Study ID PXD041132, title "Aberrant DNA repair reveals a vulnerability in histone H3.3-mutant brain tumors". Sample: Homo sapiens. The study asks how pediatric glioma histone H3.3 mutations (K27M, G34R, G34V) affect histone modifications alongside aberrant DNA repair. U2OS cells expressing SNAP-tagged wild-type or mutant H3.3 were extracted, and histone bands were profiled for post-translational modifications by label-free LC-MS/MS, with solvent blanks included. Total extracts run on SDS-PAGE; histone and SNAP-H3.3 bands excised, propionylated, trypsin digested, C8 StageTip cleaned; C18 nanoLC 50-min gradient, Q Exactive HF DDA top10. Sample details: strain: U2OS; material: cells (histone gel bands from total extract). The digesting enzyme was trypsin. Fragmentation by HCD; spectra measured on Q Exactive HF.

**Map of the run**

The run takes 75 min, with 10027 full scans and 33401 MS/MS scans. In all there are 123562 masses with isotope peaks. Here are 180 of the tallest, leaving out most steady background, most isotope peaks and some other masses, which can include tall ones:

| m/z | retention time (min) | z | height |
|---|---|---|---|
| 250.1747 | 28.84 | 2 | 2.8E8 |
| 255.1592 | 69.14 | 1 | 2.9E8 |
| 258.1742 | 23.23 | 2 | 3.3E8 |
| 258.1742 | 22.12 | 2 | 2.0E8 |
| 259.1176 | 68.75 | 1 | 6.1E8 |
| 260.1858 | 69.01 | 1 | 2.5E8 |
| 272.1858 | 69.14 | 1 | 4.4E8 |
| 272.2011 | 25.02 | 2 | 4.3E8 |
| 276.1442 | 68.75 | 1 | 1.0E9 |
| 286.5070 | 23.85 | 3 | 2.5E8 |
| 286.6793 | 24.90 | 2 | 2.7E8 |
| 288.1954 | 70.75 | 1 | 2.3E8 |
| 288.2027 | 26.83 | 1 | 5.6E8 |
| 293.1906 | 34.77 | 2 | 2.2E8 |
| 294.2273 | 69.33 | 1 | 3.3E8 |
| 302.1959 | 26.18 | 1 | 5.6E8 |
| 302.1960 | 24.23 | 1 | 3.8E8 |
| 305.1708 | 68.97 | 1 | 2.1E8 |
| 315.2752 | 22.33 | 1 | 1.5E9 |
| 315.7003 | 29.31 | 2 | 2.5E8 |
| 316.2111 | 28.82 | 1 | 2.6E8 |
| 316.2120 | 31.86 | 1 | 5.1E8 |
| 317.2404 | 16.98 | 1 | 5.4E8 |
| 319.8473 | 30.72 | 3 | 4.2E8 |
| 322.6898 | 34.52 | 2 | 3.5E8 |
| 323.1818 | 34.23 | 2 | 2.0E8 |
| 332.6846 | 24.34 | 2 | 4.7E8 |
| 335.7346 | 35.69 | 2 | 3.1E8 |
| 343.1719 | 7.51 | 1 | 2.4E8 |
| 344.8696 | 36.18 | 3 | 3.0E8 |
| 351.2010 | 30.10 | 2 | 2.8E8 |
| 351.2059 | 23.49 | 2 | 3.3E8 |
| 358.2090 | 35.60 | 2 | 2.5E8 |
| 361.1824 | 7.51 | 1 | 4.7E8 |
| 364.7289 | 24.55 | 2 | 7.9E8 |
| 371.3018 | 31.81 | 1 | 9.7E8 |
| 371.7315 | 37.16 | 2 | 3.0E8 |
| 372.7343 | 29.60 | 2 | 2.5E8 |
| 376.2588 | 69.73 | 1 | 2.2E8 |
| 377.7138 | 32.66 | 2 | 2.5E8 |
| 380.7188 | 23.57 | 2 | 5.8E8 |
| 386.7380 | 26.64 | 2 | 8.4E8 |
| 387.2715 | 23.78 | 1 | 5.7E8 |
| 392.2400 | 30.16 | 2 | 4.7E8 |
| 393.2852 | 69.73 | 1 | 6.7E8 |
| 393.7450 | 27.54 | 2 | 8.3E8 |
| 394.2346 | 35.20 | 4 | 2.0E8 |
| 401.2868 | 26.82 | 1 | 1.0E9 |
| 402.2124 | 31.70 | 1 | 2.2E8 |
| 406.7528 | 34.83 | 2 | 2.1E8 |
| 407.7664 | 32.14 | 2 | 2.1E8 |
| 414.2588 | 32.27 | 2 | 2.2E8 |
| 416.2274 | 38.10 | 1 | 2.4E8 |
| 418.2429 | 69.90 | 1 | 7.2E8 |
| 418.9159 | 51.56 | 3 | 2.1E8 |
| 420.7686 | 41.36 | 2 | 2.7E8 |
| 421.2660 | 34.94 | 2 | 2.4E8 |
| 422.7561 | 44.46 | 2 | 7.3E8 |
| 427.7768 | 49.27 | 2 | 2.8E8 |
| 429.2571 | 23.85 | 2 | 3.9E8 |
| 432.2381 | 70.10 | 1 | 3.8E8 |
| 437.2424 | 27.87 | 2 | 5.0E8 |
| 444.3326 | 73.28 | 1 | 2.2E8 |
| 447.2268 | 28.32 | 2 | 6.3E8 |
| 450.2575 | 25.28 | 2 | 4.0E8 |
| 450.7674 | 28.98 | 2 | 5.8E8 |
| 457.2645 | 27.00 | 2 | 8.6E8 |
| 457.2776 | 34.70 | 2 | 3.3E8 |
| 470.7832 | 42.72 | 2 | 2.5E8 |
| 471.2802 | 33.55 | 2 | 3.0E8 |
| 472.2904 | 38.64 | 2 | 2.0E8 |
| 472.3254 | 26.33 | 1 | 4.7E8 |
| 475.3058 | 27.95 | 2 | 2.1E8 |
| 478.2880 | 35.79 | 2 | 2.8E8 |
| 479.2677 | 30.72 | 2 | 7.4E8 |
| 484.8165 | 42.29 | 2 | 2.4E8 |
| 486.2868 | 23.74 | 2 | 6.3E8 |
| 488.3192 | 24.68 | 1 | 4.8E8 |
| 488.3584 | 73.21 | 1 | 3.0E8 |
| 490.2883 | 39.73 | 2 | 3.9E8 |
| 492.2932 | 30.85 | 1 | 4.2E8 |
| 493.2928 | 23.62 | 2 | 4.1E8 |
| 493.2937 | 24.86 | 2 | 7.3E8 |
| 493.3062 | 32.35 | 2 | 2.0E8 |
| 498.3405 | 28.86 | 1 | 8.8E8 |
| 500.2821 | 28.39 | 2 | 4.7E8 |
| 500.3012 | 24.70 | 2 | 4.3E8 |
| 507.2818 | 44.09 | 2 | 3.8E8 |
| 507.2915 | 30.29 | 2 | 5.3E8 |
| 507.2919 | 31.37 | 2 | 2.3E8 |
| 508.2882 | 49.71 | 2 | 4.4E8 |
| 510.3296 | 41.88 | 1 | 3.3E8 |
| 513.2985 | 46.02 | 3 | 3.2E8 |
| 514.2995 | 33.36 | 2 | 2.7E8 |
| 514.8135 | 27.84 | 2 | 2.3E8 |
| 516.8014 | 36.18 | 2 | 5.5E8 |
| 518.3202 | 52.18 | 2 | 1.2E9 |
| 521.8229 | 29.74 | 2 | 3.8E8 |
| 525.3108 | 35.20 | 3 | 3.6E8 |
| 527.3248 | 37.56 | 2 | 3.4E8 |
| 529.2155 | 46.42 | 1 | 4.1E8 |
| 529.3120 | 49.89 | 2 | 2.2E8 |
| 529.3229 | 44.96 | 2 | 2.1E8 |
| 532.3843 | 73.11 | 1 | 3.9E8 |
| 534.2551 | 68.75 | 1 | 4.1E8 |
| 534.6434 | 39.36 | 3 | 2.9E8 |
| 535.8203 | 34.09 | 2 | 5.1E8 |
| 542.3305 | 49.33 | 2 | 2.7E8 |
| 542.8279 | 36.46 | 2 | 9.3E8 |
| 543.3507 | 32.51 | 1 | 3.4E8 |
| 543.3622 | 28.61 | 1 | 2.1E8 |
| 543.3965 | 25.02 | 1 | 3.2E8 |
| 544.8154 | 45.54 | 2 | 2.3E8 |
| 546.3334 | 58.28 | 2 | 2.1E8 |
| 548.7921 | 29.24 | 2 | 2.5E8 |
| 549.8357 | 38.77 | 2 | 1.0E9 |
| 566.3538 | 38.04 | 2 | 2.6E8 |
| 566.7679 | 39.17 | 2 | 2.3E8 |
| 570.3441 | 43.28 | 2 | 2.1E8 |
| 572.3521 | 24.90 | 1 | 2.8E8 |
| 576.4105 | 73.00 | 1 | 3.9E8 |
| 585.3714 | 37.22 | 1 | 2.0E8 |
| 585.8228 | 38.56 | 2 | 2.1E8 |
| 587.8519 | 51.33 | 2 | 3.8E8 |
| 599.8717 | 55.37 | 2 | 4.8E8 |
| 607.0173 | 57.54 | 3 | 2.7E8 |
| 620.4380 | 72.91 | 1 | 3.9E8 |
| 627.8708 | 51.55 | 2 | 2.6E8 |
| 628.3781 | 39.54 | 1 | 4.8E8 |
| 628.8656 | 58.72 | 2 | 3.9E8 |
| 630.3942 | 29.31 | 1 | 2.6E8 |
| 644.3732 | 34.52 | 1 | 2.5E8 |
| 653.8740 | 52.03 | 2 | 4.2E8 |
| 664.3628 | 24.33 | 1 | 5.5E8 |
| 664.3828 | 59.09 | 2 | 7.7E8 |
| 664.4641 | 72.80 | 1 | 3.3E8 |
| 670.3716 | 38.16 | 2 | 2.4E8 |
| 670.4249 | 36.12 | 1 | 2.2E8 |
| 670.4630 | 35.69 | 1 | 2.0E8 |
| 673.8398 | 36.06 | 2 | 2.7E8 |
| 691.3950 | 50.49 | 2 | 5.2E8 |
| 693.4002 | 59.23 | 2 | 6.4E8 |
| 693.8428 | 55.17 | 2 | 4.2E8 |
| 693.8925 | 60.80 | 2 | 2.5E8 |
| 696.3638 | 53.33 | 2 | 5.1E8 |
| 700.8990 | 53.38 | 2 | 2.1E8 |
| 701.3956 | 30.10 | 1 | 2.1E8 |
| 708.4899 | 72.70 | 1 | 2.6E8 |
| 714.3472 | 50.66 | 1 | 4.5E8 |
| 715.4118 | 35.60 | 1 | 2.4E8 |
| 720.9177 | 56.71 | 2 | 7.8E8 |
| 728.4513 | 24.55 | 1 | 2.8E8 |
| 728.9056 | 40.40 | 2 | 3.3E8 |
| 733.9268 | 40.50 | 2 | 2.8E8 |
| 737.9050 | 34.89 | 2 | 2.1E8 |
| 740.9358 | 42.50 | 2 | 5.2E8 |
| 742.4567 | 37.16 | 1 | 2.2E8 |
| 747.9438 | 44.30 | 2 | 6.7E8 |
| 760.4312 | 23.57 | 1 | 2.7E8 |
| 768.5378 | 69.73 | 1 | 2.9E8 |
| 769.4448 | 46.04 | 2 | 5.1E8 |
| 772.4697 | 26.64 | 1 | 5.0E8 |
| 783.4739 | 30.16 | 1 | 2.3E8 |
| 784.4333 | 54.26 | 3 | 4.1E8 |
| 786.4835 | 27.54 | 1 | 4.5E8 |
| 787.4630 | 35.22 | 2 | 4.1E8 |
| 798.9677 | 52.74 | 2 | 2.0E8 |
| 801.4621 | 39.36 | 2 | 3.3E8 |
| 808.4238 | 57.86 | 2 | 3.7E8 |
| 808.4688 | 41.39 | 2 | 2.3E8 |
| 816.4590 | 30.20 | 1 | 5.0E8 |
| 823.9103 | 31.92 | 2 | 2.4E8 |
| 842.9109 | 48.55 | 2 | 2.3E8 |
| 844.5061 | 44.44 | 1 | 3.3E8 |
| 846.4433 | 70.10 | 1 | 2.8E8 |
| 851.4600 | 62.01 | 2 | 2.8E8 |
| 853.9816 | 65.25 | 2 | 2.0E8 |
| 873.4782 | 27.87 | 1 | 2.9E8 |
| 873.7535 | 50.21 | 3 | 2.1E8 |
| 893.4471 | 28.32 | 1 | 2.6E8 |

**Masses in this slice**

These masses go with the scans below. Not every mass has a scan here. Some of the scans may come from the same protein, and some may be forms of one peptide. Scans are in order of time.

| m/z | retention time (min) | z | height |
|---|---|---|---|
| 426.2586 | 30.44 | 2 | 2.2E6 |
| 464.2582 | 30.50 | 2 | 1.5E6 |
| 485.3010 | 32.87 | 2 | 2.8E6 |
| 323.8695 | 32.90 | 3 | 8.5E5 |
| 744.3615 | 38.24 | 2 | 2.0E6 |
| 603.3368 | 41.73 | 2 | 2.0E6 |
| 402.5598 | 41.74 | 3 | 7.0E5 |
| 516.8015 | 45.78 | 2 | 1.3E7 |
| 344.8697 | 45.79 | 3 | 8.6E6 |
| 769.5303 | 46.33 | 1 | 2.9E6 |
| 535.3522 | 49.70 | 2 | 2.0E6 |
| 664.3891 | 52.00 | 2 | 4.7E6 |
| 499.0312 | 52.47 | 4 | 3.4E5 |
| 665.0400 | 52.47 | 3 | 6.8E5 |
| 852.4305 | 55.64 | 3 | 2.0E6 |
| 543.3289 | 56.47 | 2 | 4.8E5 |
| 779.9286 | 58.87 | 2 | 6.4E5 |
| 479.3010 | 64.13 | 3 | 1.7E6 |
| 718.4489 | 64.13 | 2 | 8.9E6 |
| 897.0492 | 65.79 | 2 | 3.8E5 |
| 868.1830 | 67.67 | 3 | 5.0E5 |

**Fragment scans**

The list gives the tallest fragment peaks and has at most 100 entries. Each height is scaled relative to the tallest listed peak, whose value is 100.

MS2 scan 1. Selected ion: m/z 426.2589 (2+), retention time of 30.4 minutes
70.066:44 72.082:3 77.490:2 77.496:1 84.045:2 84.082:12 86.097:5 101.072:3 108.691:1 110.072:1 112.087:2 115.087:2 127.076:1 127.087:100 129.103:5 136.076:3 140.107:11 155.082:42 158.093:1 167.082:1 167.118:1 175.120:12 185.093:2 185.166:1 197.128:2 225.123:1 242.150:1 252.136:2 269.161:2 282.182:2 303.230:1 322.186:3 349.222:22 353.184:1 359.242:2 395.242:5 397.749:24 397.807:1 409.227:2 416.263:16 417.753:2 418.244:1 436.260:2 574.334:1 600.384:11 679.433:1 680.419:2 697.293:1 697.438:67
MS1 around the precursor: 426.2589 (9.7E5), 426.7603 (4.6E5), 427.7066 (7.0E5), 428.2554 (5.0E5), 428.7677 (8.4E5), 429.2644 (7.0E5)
Match: GPPK[+56.0262]GK[+56.0262]R, fairly confident, 90%
Source protein: RNA-binding protein 8A (RBM8A, Q9Y5S9)
Fragment annotation: imm(P) 70.07, imm(R-NH3) 112.09, a2+ 127.09, b2+ 155.08, y1-NH3+ 158.09, y1+ 175.12, internal K[+56.0262]G 242.15, b3+ 252.14, internal PK[+56.0262] 282.18, y5++ 349.22, y2+ 359.24, y6++ 397.75, y3+ 416.26, b4-H2O+ 418.24, b4+ 436.26, y4+ 600.38, y5+ 697.44

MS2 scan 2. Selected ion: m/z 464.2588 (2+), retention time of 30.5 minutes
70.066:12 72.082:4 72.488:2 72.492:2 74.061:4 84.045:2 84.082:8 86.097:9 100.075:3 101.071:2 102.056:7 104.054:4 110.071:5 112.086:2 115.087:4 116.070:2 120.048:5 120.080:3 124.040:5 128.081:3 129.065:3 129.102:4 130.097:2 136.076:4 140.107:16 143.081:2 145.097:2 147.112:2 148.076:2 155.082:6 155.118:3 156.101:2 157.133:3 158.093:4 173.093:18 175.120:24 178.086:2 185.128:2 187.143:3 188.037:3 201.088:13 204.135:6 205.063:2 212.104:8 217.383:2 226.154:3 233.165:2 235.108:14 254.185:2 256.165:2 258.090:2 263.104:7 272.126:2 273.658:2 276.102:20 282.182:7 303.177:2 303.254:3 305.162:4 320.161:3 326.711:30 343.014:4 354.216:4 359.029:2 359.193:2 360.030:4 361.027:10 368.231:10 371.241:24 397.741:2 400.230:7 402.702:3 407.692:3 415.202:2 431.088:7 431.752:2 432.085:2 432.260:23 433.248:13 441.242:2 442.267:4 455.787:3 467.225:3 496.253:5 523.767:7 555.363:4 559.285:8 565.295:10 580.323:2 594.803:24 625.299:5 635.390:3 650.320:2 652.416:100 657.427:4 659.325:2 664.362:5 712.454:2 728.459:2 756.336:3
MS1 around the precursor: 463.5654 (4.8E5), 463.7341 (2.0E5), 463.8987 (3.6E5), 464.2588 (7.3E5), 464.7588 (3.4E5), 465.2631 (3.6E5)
Match: AGM[+15.9949]PK[+56.0262]PVR, fairly confident, 90%
Source protein: Actin-related protein 10 (ACTR10, Q9NZ32)
Fragment annotation: imm(P) 70.07, imm(V) 72.08, a2+ 101.07, imm(M) 104.05, imm(R-NH3) 112.09, b2+ 129.07, y1-NH3+ 158.09, y1+ 175.12, b3-CH4SO+ 212.10, b3-H2O+ 258.09, b3+ 276.10, y5++ 326.71, y3-NH3+ 354.22, y6-CH4SO++ 368.23, y3+ 371.24, y6++ 400.23, parent-CH4SO++ 432.26, y4+ 555.36, y5-NH3+ 635.39, y5+ 652.42

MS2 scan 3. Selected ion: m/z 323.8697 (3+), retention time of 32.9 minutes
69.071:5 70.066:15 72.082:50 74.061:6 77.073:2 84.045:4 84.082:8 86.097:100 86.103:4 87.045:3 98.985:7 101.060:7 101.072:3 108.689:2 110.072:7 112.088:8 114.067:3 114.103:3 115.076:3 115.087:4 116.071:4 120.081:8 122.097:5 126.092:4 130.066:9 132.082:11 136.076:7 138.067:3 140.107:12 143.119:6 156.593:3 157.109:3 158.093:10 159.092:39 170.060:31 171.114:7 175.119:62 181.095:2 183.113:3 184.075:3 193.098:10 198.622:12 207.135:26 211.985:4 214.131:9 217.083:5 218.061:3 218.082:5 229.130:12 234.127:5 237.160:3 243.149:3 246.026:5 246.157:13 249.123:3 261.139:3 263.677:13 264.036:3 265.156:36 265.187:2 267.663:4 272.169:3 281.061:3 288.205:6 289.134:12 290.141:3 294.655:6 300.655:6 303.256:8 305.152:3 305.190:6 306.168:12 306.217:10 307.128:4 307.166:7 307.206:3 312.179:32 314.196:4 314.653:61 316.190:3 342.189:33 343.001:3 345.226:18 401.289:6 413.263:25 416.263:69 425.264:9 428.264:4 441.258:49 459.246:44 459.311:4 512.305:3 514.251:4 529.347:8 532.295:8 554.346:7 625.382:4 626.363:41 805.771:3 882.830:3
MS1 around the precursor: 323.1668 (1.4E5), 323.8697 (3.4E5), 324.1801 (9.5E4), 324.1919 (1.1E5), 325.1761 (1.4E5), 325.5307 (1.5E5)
Match: GRQVIAVAR, confident, 99%
Source protein: Developmentally-regulated GTP-binding protein 1 (DRG1, Q9Y295) (or a close relative)
Fragment annotation: imm(V) 72.08, imm(Q-NH3) 84.05, imm(L/I) 86.10, imm(Q) 101.07, imm(R-NH3) 112.09, y1-H2O+ 157.11, y1-NH3+ 158.09, y1+ 175.12, b2+ 214.13, y2-NH3+ 229.13, y2+ 246.16, a3+ 314.20, b3+ 342.19, y3+ 345.23, a4+ 413.26, y4+ 416.26, b4+ 441.26, y5+ 529.35, b5+ 554.35, b6+ 625.38

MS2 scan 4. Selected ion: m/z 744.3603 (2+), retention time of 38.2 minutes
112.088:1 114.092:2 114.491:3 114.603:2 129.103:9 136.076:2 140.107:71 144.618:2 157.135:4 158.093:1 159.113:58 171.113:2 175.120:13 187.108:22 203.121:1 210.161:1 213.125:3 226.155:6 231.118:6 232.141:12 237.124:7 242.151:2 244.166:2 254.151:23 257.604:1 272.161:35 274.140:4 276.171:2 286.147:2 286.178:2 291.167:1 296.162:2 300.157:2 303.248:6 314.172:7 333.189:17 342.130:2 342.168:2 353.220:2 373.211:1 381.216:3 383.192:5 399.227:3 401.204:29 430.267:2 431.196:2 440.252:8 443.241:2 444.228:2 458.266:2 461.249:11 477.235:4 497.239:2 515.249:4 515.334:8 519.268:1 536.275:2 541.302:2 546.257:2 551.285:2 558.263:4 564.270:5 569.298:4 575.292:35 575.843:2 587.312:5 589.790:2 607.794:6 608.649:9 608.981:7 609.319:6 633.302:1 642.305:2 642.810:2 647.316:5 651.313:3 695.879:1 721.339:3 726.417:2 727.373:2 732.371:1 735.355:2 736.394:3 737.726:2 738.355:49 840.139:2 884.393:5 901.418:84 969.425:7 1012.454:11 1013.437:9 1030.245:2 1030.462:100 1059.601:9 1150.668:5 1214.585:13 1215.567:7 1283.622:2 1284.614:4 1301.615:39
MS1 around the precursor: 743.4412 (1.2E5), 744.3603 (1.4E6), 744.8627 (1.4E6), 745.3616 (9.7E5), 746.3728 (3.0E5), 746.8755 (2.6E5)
Match: SVSK[+56.0262]EYYNQTGR, fairly confident, 90%
Source protein: Actin-related protein 10 (ACTR10, Q9NZ32)
Fragment annotation: imm(R-NH3) 112.09, imm(Y) 136.08, y1-NH3+ 158.09, a2+ 159.11, y1+ 175.12, b2+ 187.11, y2+ 232.14, internal SK[+56.0262]-CO 244.17, internal SK[+56.0262]-H2O 254.15, internal SK[+56.0262] 272.16, b3+ 274.14, internal K[+56.0262]E-CO 286.18, internal K[+56.0262]E-H2O 296.16, internal K[+56.0262]E 314.17, y3+ 333.19, internal SK[+56.0262]E-H2O 383.19, internal SK[+56.0262]E 401.20, a4+ 430.27, b4-H2O+ 440.25, y4-H2O+ 443.24, b4+ 458.27, y4+ 461.25, internal K[+56.0262]EY 477.24, y5-NH3+ 558.26, internal SK[+56.0262]EY 564.27, b5-H2O+ 569.30, y5+ 575.29, y9++ 607.79, y10-H2O++ 642.31, y10-H2O++ iso1 642.81, y10++ 651.31, parent-H2O++ 735.36, y6+ 738.36, y7-NH3+ 884.39, y7+ 901.42, y8-H2O+ 1012.45, y8-NH3+ 1013.44, y8+ 1030.46, y9+ 1214.59, y10+ 1301.62

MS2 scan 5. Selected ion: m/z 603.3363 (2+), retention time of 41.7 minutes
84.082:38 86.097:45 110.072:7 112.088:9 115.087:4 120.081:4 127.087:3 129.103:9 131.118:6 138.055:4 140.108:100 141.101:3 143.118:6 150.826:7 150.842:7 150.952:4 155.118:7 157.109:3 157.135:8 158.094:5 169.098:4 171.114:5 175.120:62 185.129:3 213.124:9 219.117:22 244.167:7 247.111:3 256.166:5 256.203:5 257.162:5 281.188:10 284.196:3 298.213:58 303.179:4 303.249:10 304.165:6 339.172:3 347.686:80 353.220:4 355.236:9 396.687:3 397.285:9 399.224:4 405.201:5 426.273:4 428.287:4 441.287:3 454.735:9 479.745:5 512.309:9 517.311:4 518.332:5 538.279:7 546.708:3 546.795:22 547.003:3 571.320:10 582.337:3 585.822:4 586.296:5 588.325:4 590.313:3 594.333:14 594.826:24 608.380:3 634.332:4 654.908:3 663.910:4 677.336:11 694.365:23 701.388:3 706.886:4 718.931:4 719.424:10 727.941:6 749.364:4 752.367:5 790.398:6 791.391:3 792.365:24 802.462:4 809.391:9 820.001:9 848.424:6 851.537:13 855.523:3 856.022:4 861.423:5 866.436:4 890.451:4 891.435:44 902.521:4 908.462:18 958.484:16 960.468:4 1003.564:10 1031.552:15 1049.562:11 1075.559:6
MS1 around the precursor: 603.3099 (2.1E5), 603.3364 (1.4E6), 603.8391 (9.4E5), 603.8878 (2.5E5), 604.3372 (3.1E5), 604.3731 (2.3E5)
Match: LK[+56.0262]VDSFRER, fairly confident, 90%
Source protein: Proteasome activator complex subunit 3 (PSME3, P61289)
Fragment annotation: imm(L/I) 86.10, imm(R-NH3) 112.09, imm(F) 120.08, y1-H2O+ 157.11, y1-NH3+ 158.09, y1+ 175.12, internal K[+56.0262]V-CO 256.20, b2-NH3+ 281.19, internal K[+56.0262]V 284.20, b2+ 298.21, y2+ 304.17, y5-NH3++ 339.17, y5++ 347.69, y6-NH3++ 396.69, b3+ 397.29, internal K[+56.0262]VD 399.22, y6++ 405.20, y7++ 454.74, b4+ 512.31, y8-NH3++ 538.28, y8++ 546.80, y4-NH3+ 590.31, parent-H2O++ 594.33, parent-NH3++ 594.83, y5-NH3+ 677.34, y5+ 694.37, y6-NH3+ 792.37, y6+ 809.39, y7-H2O+ 890.45, y7-NH3+ 891.44, b7+ 902.52, y7+ 908.46, a8+ 1003.56, b8+ 1031.55, y8-NH3+ 1075.56

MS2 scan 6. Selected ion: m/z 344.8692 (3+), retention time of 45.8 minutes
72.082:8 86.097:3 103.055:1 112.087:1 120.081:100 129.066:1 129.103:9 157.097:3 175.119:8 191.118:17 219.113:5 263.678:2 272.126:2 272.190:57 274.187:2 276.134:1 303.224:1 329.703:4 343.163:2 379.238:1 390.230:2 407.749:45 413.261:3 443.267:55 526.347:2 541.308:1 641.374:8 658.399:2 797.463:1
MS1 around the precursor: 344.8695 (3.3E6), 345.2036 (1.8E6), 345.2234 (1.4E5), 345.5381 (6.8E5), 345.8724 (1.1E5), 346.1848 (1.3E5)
Match: FAGVDIRVR, confident, 99%
Source protein: Small ribosomal subunit protein uS9 (RPS16, P62249)
Fragment annotation: imm(V) 72.08, imm(L/I) 86.10, imm(R-NH3) 112.09, imm(F) 120.08, internal AG 129.07, internal GV-CO 129.10, internal GV 157.10, y1+ 175.12, a2+ 191.12, b2+ 219.11, y4-NH3++ 263.68, internal GVD 272.13, y4++ 272.19, y2+ 274.19, b3+ 276.13, y5++ 329.70, internal AGVD 343.16, y6++ 379.24, y7++ 407.75, y3-NH3+ 413.26, y8++ 443.27, y4-NH3+ 526.35, y5-NH3+ 641.37, y5+ 658.40, y7-NH3+ 797.46

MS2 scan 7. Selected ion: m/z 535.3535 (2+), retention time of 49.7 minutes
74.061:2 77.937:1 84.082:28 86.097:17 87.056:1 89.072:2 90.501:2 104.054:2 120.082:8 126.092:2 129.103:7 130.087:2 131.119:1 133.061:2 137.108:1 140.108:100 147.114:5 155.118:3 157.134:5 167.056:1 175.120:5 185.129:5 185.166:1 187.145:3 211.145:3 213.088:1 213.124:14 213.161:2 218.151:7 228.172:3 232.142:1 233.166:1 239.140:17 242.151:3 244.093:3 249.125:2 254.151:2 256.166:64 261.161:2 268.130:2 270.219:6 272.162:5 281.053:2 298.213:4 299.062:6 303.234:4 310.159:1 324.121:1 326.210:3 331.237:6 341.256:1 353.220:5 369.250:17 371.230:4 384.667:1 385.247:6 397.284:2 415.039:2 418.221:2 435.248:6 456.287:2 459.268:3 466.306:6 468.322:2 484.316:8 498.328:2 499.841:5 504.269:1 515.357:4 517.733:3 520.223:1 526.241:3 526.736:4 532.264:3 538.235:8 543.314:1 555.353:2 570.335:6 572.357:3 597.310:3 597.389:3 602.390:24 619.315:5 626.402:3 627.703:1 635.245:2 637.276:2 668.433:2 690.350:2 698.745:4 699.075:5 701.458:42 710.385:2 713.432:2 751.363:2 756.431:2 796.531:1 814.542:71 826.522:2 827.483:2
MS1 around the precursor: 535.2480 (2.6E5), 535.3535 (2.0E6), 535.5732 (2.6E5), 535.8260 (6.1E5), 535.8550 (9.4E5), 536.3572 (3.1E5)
Match: AK[+56.0262]LVSK[+56.0262]IAK, fairly confident, 90%
Source protein: Proteasome activator complex subunit 3 (PSME3, P61289)
Fragment annotation: imm(K-NH3) 84.08, imm(L/I) 86.10, y1-H2O+ 129.10, y1-NH3+ 130.09, y1+ 147.11, internal IA-CO 157.13, internal IA 185.13, internal LV-CO 185.17, internal LV 213.16, y2+ 218.15, a2+ 228.17, b2-NH3+ 239.14, internal SK[+56.0262]-H2O 254.15, b2+ 256.17, internal K[+56.0262]L-CO 270.22, internal SK[+56.0262] 272.16, internal K[+56.0262]L 298.21, y3+ 331.24, a3+ 341.26, internal VSK[+56.0262]-H2O 353.22, b3+ 369.25, internal VSK[+56.0262] 371.23, internal SK[+56.0262]I 385.25, internal K[+56.0262]LV 397.28, internal SK[+56.0262]IA 456.29, b4+ 468.32, internal K[+56.0262]LVS 484.32, y4-NH3+ 498.33, y8++ 499.84, y4+ 515.36, b5+ 555.35, y5+ 602.39, y6+ 701.46, y7-H2O+ 796.53, y7+ 814.54

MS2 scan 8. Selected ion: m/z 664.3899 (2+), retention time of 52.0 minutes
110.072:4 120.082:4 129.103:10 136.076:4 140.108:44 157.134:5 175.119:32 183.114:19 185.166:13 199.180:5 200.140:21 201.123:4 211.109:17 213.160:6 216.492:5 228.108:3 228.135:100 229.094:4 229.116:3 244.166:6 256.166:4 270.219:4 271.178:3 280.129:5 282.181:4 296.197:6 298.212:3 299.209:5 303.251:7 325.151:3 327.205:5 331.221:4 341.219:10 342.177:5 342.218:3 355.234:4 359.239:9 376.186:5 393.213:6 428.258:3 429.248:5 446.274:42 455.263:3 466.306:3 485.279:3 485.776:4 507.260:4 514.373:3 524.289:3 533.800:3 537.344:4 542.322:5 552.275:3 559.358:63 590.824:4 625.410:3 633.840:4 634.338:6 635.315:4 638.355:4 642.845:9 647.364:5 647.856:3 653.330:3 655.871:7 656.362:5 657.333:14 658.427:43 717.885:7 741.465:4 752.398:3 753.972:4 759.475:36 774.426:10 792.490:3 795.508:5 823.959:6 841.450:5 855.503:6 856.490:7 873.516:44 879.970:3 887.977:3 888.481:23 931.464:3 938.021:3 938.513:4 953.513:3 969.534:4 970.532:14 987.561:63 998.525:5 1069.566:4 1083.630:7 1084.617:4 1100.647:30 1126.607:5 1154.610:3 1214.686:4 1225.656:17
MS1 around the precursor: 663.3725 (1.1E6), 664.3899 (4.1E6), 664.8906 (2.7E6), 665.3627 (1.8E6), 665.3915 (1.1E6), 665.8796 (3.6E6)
Match: LNLNNTVLSK[+56.0262]R, fairly confident, 90%
Source protein: Bifunctional glutamate/proline--tRNA ligase (EPRS1, P07814)
Fragment annotation: y1+ 175.12, internal TV-H2O 183.11, internal VL-CO 185.17, a2+ 200.14, internal TV 201.12, b2-NH3+ 211.11, internal VL 213.16, b2+ 228.14, internal NN 229.09, b3+ 341.22, internal NLN 342.18, y2-NH3+ 342.22, y2+ 359.24, y3-H2O+ 428.26, y3-NH3+ 429.25, y3+ 446.27, b4+ 455.26, y8-H2O++ 485.28, y8-NH3++ 485.78, b5-NH3+ 552.28, y4+ 559.36, b6-NH3+ 653.33, parent-NH3++ 655.87, y5+ 658.43, y6-H2O+ 741.47, b7-NH3+ 752.40, y6+ 759.48, y7-H2O+ 855.50, y7-NH3+ 856.49, y7+ 873.52, b9+ 969.53, y8-NH3+ 970.53, y8+ 987.56, y9+ 1100.65, y10+ 1214.69

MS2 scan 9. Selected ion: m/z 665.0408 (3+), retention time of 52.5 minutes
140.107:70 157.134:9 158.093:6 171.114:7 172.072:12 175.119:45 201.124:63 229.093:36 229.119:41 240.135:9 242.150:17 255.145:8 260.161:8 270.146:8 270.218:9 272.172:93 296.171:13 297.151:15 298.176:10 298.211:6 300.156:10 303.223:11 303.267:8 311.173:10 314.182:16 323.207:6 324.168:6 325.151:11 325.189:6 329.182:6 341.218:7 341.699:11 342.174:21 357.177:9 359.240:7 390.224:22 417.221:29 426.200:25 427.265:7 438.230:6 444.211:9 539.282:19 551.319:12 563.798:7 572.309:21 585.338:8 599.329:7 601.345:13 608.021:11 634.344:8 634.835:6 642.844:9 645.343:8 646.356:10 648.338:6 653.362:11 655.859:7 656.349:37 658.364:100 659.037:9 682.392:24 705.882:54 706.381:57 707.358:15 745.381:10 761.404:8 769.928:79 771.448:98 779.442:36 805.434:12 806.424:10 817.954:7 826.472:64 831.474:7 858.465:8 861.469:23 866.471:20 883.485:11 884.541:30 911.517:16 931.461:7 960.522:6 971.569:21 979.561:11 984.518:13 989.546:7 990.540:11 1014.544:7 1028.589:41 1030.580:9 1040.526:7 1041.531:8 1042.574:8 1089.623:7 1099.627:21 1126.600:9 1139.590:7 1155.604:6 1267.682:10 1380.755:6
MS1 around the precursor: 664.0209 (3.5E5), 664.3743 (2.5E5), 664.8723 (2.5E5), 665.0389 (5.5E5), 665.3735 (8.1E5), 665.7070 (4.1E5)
Match: GNGLIKVNGRPLEMIEPR, confident, 99%
Source protein: Small ribosomal subunit protein uS9 (RPS16, P62249)
Fragment annotation: y1-NH3+ 158.09, b2+ 172.07, y1+ 175.12, b3+ 229.09, y2-NH3+ 255.15, y2+ 272.17, a4+ 314.18, b4-H2O+ 324.17, b4-NH3+ 325.15, b4+ 342.17, b8-NH3++ 390.22, b5-NH3+ 438.23, y10++ 599.33, y16+++ 608.02, y5+ 645.34, y11++ 656.35, parent-H2O+++ 659.04, y12++ 705.88, y12++ iso1 706.38, y13++ 769.93, b8-NH3+ 779.44, y14-NH3++ 817.95, y14++ 826.47, b16++ 861.47, y16++ 911.52, y8+ 984.52, b11-NH3+ 1089.62

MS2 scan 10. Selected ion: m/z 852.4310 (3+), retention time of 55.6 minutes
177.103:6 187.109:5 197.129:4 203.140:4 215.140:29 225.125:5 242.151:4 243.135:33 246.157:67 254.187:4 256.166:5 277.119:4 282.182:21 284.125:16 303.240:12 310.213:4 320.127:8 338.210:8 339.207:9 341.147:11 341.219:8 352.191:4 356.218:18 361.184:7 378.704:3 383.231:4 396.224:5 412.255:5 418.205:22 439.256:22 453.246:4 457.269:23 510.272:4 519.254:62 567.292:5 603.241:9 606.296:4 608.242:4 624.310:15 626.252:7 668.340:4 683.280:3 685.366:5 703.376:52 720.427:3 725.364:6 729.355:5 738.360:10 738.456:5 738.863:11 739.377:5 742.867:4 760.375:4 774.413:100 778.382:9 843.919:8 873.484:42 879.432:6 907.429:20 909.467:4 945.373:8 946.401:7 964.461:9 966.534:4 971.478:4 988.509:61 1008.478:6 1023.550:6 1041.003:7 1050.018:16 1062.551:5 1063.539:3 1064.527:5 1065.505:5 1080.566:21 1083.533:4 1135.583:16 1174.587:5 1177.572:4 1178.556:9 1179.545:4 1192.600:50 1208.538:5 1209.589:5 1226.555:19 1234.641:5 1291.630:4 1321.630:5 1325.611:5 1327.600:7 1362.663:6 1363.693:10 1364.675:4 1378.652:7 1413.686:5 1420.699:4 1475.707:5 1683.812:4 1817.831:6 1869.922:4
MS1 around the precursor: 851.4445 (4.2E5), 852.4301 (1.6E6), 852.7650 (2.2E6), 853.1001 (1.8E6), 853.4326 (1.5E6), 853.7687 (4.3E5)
Match: ELITPK[+56.0262]GGGGGGPGEGFDVAK[+56.0262]TGDAR, fairly confident, 85%
Source protein: Developmentally-regulated GTP-binding protein 1 (DRG1, Q9Y295)
Fragment annotation: a2+ 215.14, b2-H2O+ 225.13, internal K[+56.0262]G 242.15, b2+ 243.14, y2+ 246.16, internal PK[+56.0262]-CO 254.19, internal AK[+56.0262] 256.17, internal PK[+56.0262] 282.18, internal PGE 284.13, internal GFD 320.13, b3-H2O+ 338.21, internal GPGE 341.15, y6++ 352.19, b3+ 356.22, y3+ 361.18, y7-H2O++ 378.70, internal TPK[+56.0262] 383.23, internal PK[+56.0262]GG 396.22, y4+ 418.21, b4-H2O+ 439.26, internal PK[+56.0262]GGG 453.25, b4+ 457.27, internal PK[+56.0262]GGGG 510.27, y5+ 519.25, internal PGEGFD 603.24, y6-H2O+ 685.37, y6+ 703.38, b6-H2O+ 720.43, y14-H2O++ 729.36, y14++ 738.36, y14++ iso1 738.86, y7+ 774.41, y8+ 873.48, b10+ 966.53, y9-NH3+ 971.48, y9+ 988.51, b11+ 1023.55, y22-H2O++ 1041.00, y22++ 1050.02, b12-H2O+ 1062.55, b12-NH3+ 1063.54, b12+ 1080.57, y10+ 1135.58, y11-H2O+ 1174.59, y11+ 1192.60, b14+ 1234.64, y12+ 1321.63, b15+ 1363.69, y13+ 1378.65, b16+ 1420.70, y14+ 1475.71, y20+ 1817.83

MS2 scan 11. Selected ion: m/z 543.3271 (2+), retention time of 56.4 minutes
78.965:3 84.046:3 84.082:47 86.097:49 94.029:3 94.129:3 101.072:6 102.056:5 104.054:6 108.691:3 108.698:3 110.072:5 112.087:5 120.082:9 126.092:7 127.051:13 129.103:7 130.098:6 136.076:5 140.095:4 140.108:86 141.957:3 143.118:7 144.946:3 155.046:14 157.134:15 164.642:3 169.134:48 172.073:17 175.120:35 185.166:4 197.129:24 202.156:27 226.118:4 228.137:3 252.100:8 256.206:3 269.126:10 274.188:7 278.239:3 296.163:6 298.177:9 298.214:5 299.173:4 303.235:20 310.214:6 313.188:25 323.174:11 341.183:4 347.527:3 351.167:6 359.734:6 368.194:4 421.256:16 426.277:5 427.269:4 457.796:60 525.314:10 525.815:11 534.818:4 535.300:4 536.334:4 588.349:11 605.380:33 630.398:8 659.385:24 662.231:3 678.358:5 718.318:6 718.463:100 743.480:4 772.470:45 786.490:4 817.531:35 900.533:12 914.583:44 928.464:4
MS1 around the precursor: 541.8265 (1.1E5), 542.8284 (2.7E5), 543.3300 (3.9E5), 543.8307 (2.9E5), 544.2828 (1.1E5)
Match: GNPVLK[+56.0262]FVR, fairly confident, 90%
Source protein: DNA excision repair protein ERCC-1 (ERCC1, P07992)
Fragment annotation: imm(L/I) 86.10, imm(R-NH3) 112.09, imm(F) 120.08, b2-NH3+ 155.05, internal PV-CO 169.13, b2+ 172.07, y1+ 175.12, internal PV 197.13, b3-NH3+ 252.10, b3+ 269.13, y2+ 274.19, internal LK[+56.0262] 298.21, internal PVL 310.21, b4-NH3+ 351.17, y5++ 359.73, b4+ 368.19, y3+ 421.26, y7++ 457.80, parent-NH3++ 534.82, y4-NH3+ 588.35, y4+ 605.38, y5+ 718.46, y6+ 817.53, y7+ 914.58

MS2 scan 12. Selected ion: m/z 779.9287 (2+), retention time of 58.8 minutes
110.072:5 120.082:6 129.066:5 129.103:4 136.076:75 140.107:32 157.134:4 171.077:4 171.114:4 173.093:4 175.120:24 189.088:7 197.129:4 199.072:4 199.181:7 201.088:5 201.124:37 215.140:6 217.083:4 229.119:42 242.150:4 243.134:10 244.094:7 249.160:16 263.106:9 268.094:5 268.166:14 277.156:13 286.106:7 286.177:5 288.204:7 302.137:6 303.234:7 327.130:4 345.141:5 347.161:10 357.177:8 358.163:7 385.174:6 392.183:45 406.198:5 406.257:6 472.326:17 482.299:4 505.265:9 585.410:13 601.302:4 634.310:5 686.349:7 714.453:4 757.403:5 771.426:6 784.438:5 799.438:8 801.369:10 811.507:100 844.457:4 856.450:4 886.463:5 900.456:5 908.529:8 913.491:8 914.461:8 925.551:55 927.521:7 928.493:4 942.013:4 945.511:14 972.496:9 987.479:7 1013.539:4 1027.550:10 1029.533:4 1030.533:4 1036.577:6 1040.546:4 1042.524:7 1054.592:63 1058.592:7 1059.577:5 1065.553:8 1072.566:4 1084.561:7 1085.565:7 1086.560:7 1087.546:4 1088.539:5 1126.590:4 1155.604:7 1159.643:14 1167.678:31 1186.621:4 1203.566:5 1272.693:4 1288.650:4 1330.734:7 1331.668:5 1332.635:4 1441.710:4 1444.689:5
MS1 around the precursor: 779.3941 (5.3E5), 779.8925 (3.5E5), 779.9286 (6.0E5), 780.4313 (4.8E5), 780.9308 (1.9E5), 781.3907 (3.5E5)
Match: DLYLENPEIK[+56.0262]IR, fairly confident, 90%
Source protein: Protein-glutamine gamma-glutamyltransferase 2 (TGM2, P21980)
Fragment annotation: imm(Y) 136.08, y1+ 175.12, a2+ 201.12, internal LE-CO 215.14, b2+ 229.12, internal LE 243.13, internal EN 244.09, internal LY-CO 249.16, internal LY 277.16, y2+ 288.20, internal LEN 357.18, b3+ 392.18, internal YLE 406.20, y6++ 406.26, y3+ 472.33, b4+ 505.27, y4+ 585.41, b5+ 634.31, y5+ 714.45, y6+ 811.51, y7-NH3+ 908.53, y7+ 925.55, y8-H2O+ 1036.58, y8+ 1054.59, y9+ 1167.68, y10+ 1330.73

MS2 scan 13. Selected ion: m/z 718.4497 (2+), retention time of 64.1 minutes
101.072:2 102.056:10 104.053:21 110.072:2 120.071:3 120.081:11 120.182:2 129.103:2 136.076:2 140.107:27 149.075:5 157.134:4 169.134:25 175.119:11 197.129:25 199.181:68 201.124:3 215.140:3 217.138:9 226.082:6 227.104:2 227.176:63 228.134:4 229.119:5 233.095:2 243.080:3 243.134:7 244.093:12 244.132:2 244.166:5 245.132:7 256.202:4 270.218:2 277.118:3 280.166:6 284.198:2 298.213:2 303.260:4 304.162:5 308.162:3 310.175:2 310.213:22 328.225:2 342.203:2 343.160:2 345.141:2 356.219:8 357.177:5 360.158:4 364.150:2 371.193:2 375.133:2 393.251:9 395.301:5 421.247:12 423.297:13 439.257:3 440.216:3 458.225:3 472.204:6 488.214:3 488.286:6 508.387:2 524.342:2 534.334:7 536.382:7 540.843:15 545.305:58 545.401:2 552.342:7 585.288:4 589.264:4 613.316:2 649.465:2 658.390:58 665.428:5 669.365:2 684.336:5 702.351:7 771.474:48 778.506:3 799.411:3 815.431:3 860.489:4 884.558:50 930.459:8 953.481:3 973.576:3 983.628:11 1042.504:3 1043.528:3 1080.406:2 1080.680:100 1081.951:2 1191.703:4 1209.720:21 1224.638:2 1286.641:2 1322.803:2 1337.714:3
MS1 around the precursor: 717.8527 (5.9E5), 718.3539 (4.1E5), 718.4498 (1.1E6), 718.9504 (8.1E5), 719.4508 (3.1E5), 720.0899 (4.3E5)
Match: LLEPVLLLGK[+56.0262]ER, fairly confident, 90%
Source protein: Small ribosomal subunit protein uS9 (RPS16, P62249)
Fragment annotation: imm(E) 102.06, internal PV-CO 169.13, y1+ 175.12, internal PV 197.13, a2+ 199.18, internal LE-CO 215.14, internal EP 227.10, b2+ 227.18, internal LE 243.13, internal LLG 284.20, y2+ 304.16, internal PVL 310.21, a3+ 328.23, b3+ 356.22, internal GK[+56.0262]E 371.19, internal PVLL 423.30, internal LEPV 439.26, y3+ 488.29, a5+ 524.34, b5-H2O+ 534.33, internal PVLLL 536.38, y9++ 540.84, y4+ 545.31, b5+ 552.34, y5+ 658.39, b6+ 665.43, y6+ 771.47, b7+ 778.51, y7+ 884.56, y8+ 983.63, y9+ 1080.68, y10-H2O+ 1191.70, y10+ 1209.72, y11+ 1322.80

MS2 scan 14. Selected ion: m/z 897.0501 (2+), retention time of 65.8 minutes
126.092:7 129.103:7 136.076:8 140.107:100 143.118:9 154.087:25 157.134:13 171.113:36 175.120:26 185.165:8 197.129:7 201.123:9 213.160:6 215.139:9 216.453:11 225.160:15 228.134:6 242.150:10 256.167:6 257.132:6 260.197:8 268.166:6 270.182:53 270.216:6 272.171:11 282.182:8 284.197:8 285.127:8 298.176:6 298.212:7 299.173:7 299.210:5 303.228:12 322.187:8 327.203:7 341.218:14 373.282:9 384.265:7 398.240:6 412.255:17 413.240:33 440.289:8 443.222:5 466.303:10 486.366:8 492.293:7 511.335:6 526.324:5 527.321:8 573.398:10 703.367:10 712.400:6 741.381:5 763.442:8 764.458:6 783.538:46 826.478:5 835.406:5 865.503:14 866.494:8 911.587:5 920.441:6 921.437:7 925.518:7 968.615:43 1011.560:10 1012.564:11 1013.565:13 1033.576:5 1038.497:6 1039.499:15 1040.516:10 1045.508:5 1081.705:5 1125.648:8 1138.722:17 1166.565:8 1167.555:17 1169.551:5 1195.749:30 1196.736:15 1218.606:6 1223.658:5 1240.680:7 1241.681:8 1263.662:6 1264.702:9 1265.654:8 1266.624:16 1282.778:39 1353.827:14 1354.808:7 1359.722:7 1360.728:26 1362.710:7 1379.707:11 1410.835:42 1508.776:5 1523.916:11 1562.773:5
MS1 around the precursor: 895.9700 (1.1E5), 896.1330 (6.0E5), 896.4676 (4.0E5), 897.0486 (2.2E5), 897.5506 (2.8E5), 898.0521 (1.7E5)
Match: VAVLGASGGIGQPLSLLLK, confident, 99%
Source protein: Malate dehydrogenase, mitochondrial (MDH2, P40926)
Fragment annotation: y1-H2O+ 129.10, a2+ 143.12, b2+ 171.11, internal GGI 228.13, internal LGA 242.15, y2+ 260.20, b3+ 270.18, internal AVL 284.20, internal PLS 298.18, internal IGQ 299.17, internal AVLG 341.22, y3+ 373.28, b5+ 440.29, y4+ 486.37, y5+ 573.40, b9+ 712.40, y7+ 783.54, y8+ 911.59, y9+ 968.62, y10+ 1081.71, y11+ 1138.72, y12+ 1195.75, y13+ 1282.78, y15+ 1410.84, y16+ 1523.92

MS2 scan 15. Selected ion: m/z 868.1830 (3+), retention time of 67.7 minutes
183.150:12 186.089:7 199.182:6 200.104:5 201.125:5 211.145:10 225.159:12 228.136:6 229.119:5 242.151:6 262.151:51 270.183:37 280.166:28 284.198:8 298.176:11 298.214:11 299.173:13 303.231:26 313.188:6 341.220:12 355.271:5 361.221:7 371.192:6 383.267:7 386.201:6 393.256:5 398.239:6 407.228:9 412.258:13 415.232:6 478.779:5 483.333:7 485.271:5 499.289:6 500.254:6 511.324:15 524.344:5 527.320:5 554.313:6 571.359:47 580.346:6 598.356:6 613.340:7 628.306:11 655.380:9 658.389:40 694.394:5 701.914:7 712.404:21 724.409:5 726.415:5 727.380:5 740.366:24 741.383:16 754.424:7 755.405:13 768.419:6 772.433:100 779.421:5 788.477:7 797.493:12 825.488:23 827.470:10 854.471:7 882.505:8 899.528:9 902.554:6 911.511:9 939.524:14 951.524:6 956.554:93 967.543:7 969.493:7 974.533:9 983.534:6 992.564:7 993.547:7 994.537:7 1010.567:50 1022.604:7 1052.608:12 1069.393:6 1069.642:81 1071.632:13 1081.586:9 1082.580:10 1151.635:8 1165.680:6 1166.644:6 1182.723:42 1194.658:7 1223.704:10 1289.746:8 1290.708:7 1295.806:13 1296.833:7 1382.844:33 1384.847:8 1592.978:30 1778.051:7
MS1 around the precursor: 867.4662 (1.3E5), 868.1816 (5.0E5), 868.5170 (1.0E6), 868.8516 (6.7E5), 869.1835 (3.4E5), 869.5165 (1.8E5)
Relative to scan 14, the neutral mass is about 809.44 Da heavier. Recurring here: that scan's b3+ and b9+. Shifted by that mass: scan 14's y2+ to 1069.64 (y9+ here), y3+ to 1182.72 (y10+ here), y4+ to 1295.81 (y11+ here), y5+ to 1382.84 (y12+ here), y7+ to 1592.98 (y14+ here).
Match: VAVLGASGGIGQPLSLLLK[+56.0262]NSPLVSR, fairly confident, 90%
Source protein: Malate dehydrogenase, mitochondrial (MDH2, P40926)
Fragment annotation: internal PL-CO 183.15, internal GQ 186.09, internal LS 201.13, internal PL 211.15, internal GGI 228.14, internal LGA 242.15, y2+ 262.15, b3+ 270.18, internal PLS-H2O 280.17, internal AVL 284.20, internal PLS 298.18, internal LK[+56.0262] 298.21, internal K[+56.0262]N 299.17, internal AVLG 341.22, a4+ 355.27, y3+ 361.22, b4+ 383.27, internal LK[+56.0262]N 412.26, y8++ 478.78, a6+ 483.33, internal LK[+56.0262]NS 499.29, b6+ 511.32, internal PLSLL 524.34, y5+ 571.36, b7-H2O+ 580.35, b7+ 598.36, b8+ 655.38, y6+ 658.39, b9-H2O+ 694.39, b9+ 712.40, y7-H2O+ 754.42, y7-NH3+ 755.41, y7+ 772.43, y14-NH3++ 788.48, a10+ 797.49, b10+ 825.49, b11+ 882.51, y8-NH3+ 939.52, y8+ 956.55, b12-H2O+ 992.56, b12-NH3+ 993.55, b12+ 1010.57, y9-NH3+ 1052.61, y9+ 1069.64, y10+ 1182.72, b15-NH3+ 1290.71, y11+ 1295.81, y12+ 1382.84, y14+ 1592.98, y16+ 1778.05

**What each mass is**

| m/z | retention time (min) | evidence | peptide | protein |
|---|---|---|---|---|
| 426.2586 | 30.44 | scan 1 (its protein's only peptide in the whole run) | GPPK[+56.0262]GK[+56.0262]R | RBM8A (rests on one peptide) |
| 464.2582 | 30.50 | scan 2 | AGM[+15.9949]PK[+56.0262]PVR | ACTR10 |
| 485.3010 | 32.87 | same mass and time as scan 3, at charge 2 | GRQVIAVAR | DRG1 (or a close relative) |
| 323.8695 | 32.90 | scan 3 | GRQVIAVAR | DRG1 (or a close relative) |
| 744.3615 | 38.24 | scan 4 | SVSK[+56.0262]EYYNQTGR | ACTR10 |
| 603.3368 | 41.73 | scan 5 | LK[+56.0262]VDSFRER | PSME3 |
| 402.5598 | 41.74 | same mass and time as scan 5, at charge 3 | LK[+56.0262]VDSFRER | PSME3 |
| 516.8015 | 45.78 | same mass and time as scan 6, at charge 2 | FAGVDIRVR | RPS16 |
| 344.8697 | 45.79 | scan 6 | FAGVDIRVR | RPS16 |
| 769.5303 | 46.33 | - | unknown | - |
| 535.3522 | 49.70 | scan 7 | AK[+56.0262]LVSK[+56.0262]IAK | PSME3 |
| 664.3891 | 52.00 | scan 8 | LNLNNTVLSK[+56.0262]R | EPRS1 |
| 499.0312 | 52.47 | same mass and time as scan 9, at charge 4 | GNGLIKVNGRPLEMIEPR | RPS16 |
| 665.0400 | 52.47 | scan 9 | GNGLIKVNGRPLEMIEPR | RPS16 |
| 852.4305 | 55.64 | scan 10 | ELITPK[+56.0262]GGGGGGPGEGFDVAK[+56.0262]TGDAR | DRG1 |
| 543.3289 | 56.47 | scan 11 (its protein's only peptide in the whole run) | GNPVLK[+56.0262]FVR | ERCC1 (rests on one peptide) |
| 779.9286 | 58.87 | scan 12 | DLYLENPEIK[+56.0262]IR | TGM2 |
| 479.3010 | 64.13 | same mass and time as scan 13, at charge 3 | LLEPVLLLGK[+56.0262]ER | RPS16 |
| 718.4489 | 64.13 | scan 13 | LLEPVLLLGK[+56.0262]ER | RPS16 |
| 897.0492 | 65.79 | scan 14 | VAVLGASGGIGQPLSLLLK | MDH2 |
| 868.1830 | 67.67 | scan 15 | VAVLGASGGIGQPLSLLLK[+56.0262]NSPLVSR | MDH2 |

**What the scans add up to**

- Scans 2 and 4: 2 peptides of Actin-related protein 10 (ACTR10, Q9NZ32). These scans cover residues 46-53 and 372-383 of its 417 residues.
- Scans 3 and 10: 2 peptides of Developmentally-regulated GTP-binding protein 1 (DRG1, Q9Y295). These scans cover residues 41-66 and 132-140 of its 367 residues. 1 of the peptides could also come from a close relative.
- Scans 5 and 7: 2 peptides of Proteasome activator complex subunit 3 (PSME3, P61289). These scans cover residues 13-21 and 187-195 of its 254 residues.
- Scans 6, 9 and 13: 3 peptides of Small ribosomal subunit protein uS9 (RPS16, P62249). These scans cover residues 28-45 and 51-71 of its 146 residues.
- Scans 14 and 15: 2 peptides of Malate dehydrogenase, mitochondrial (MDH2, P40926). These scans cover residues 27-52 of its 338 residues.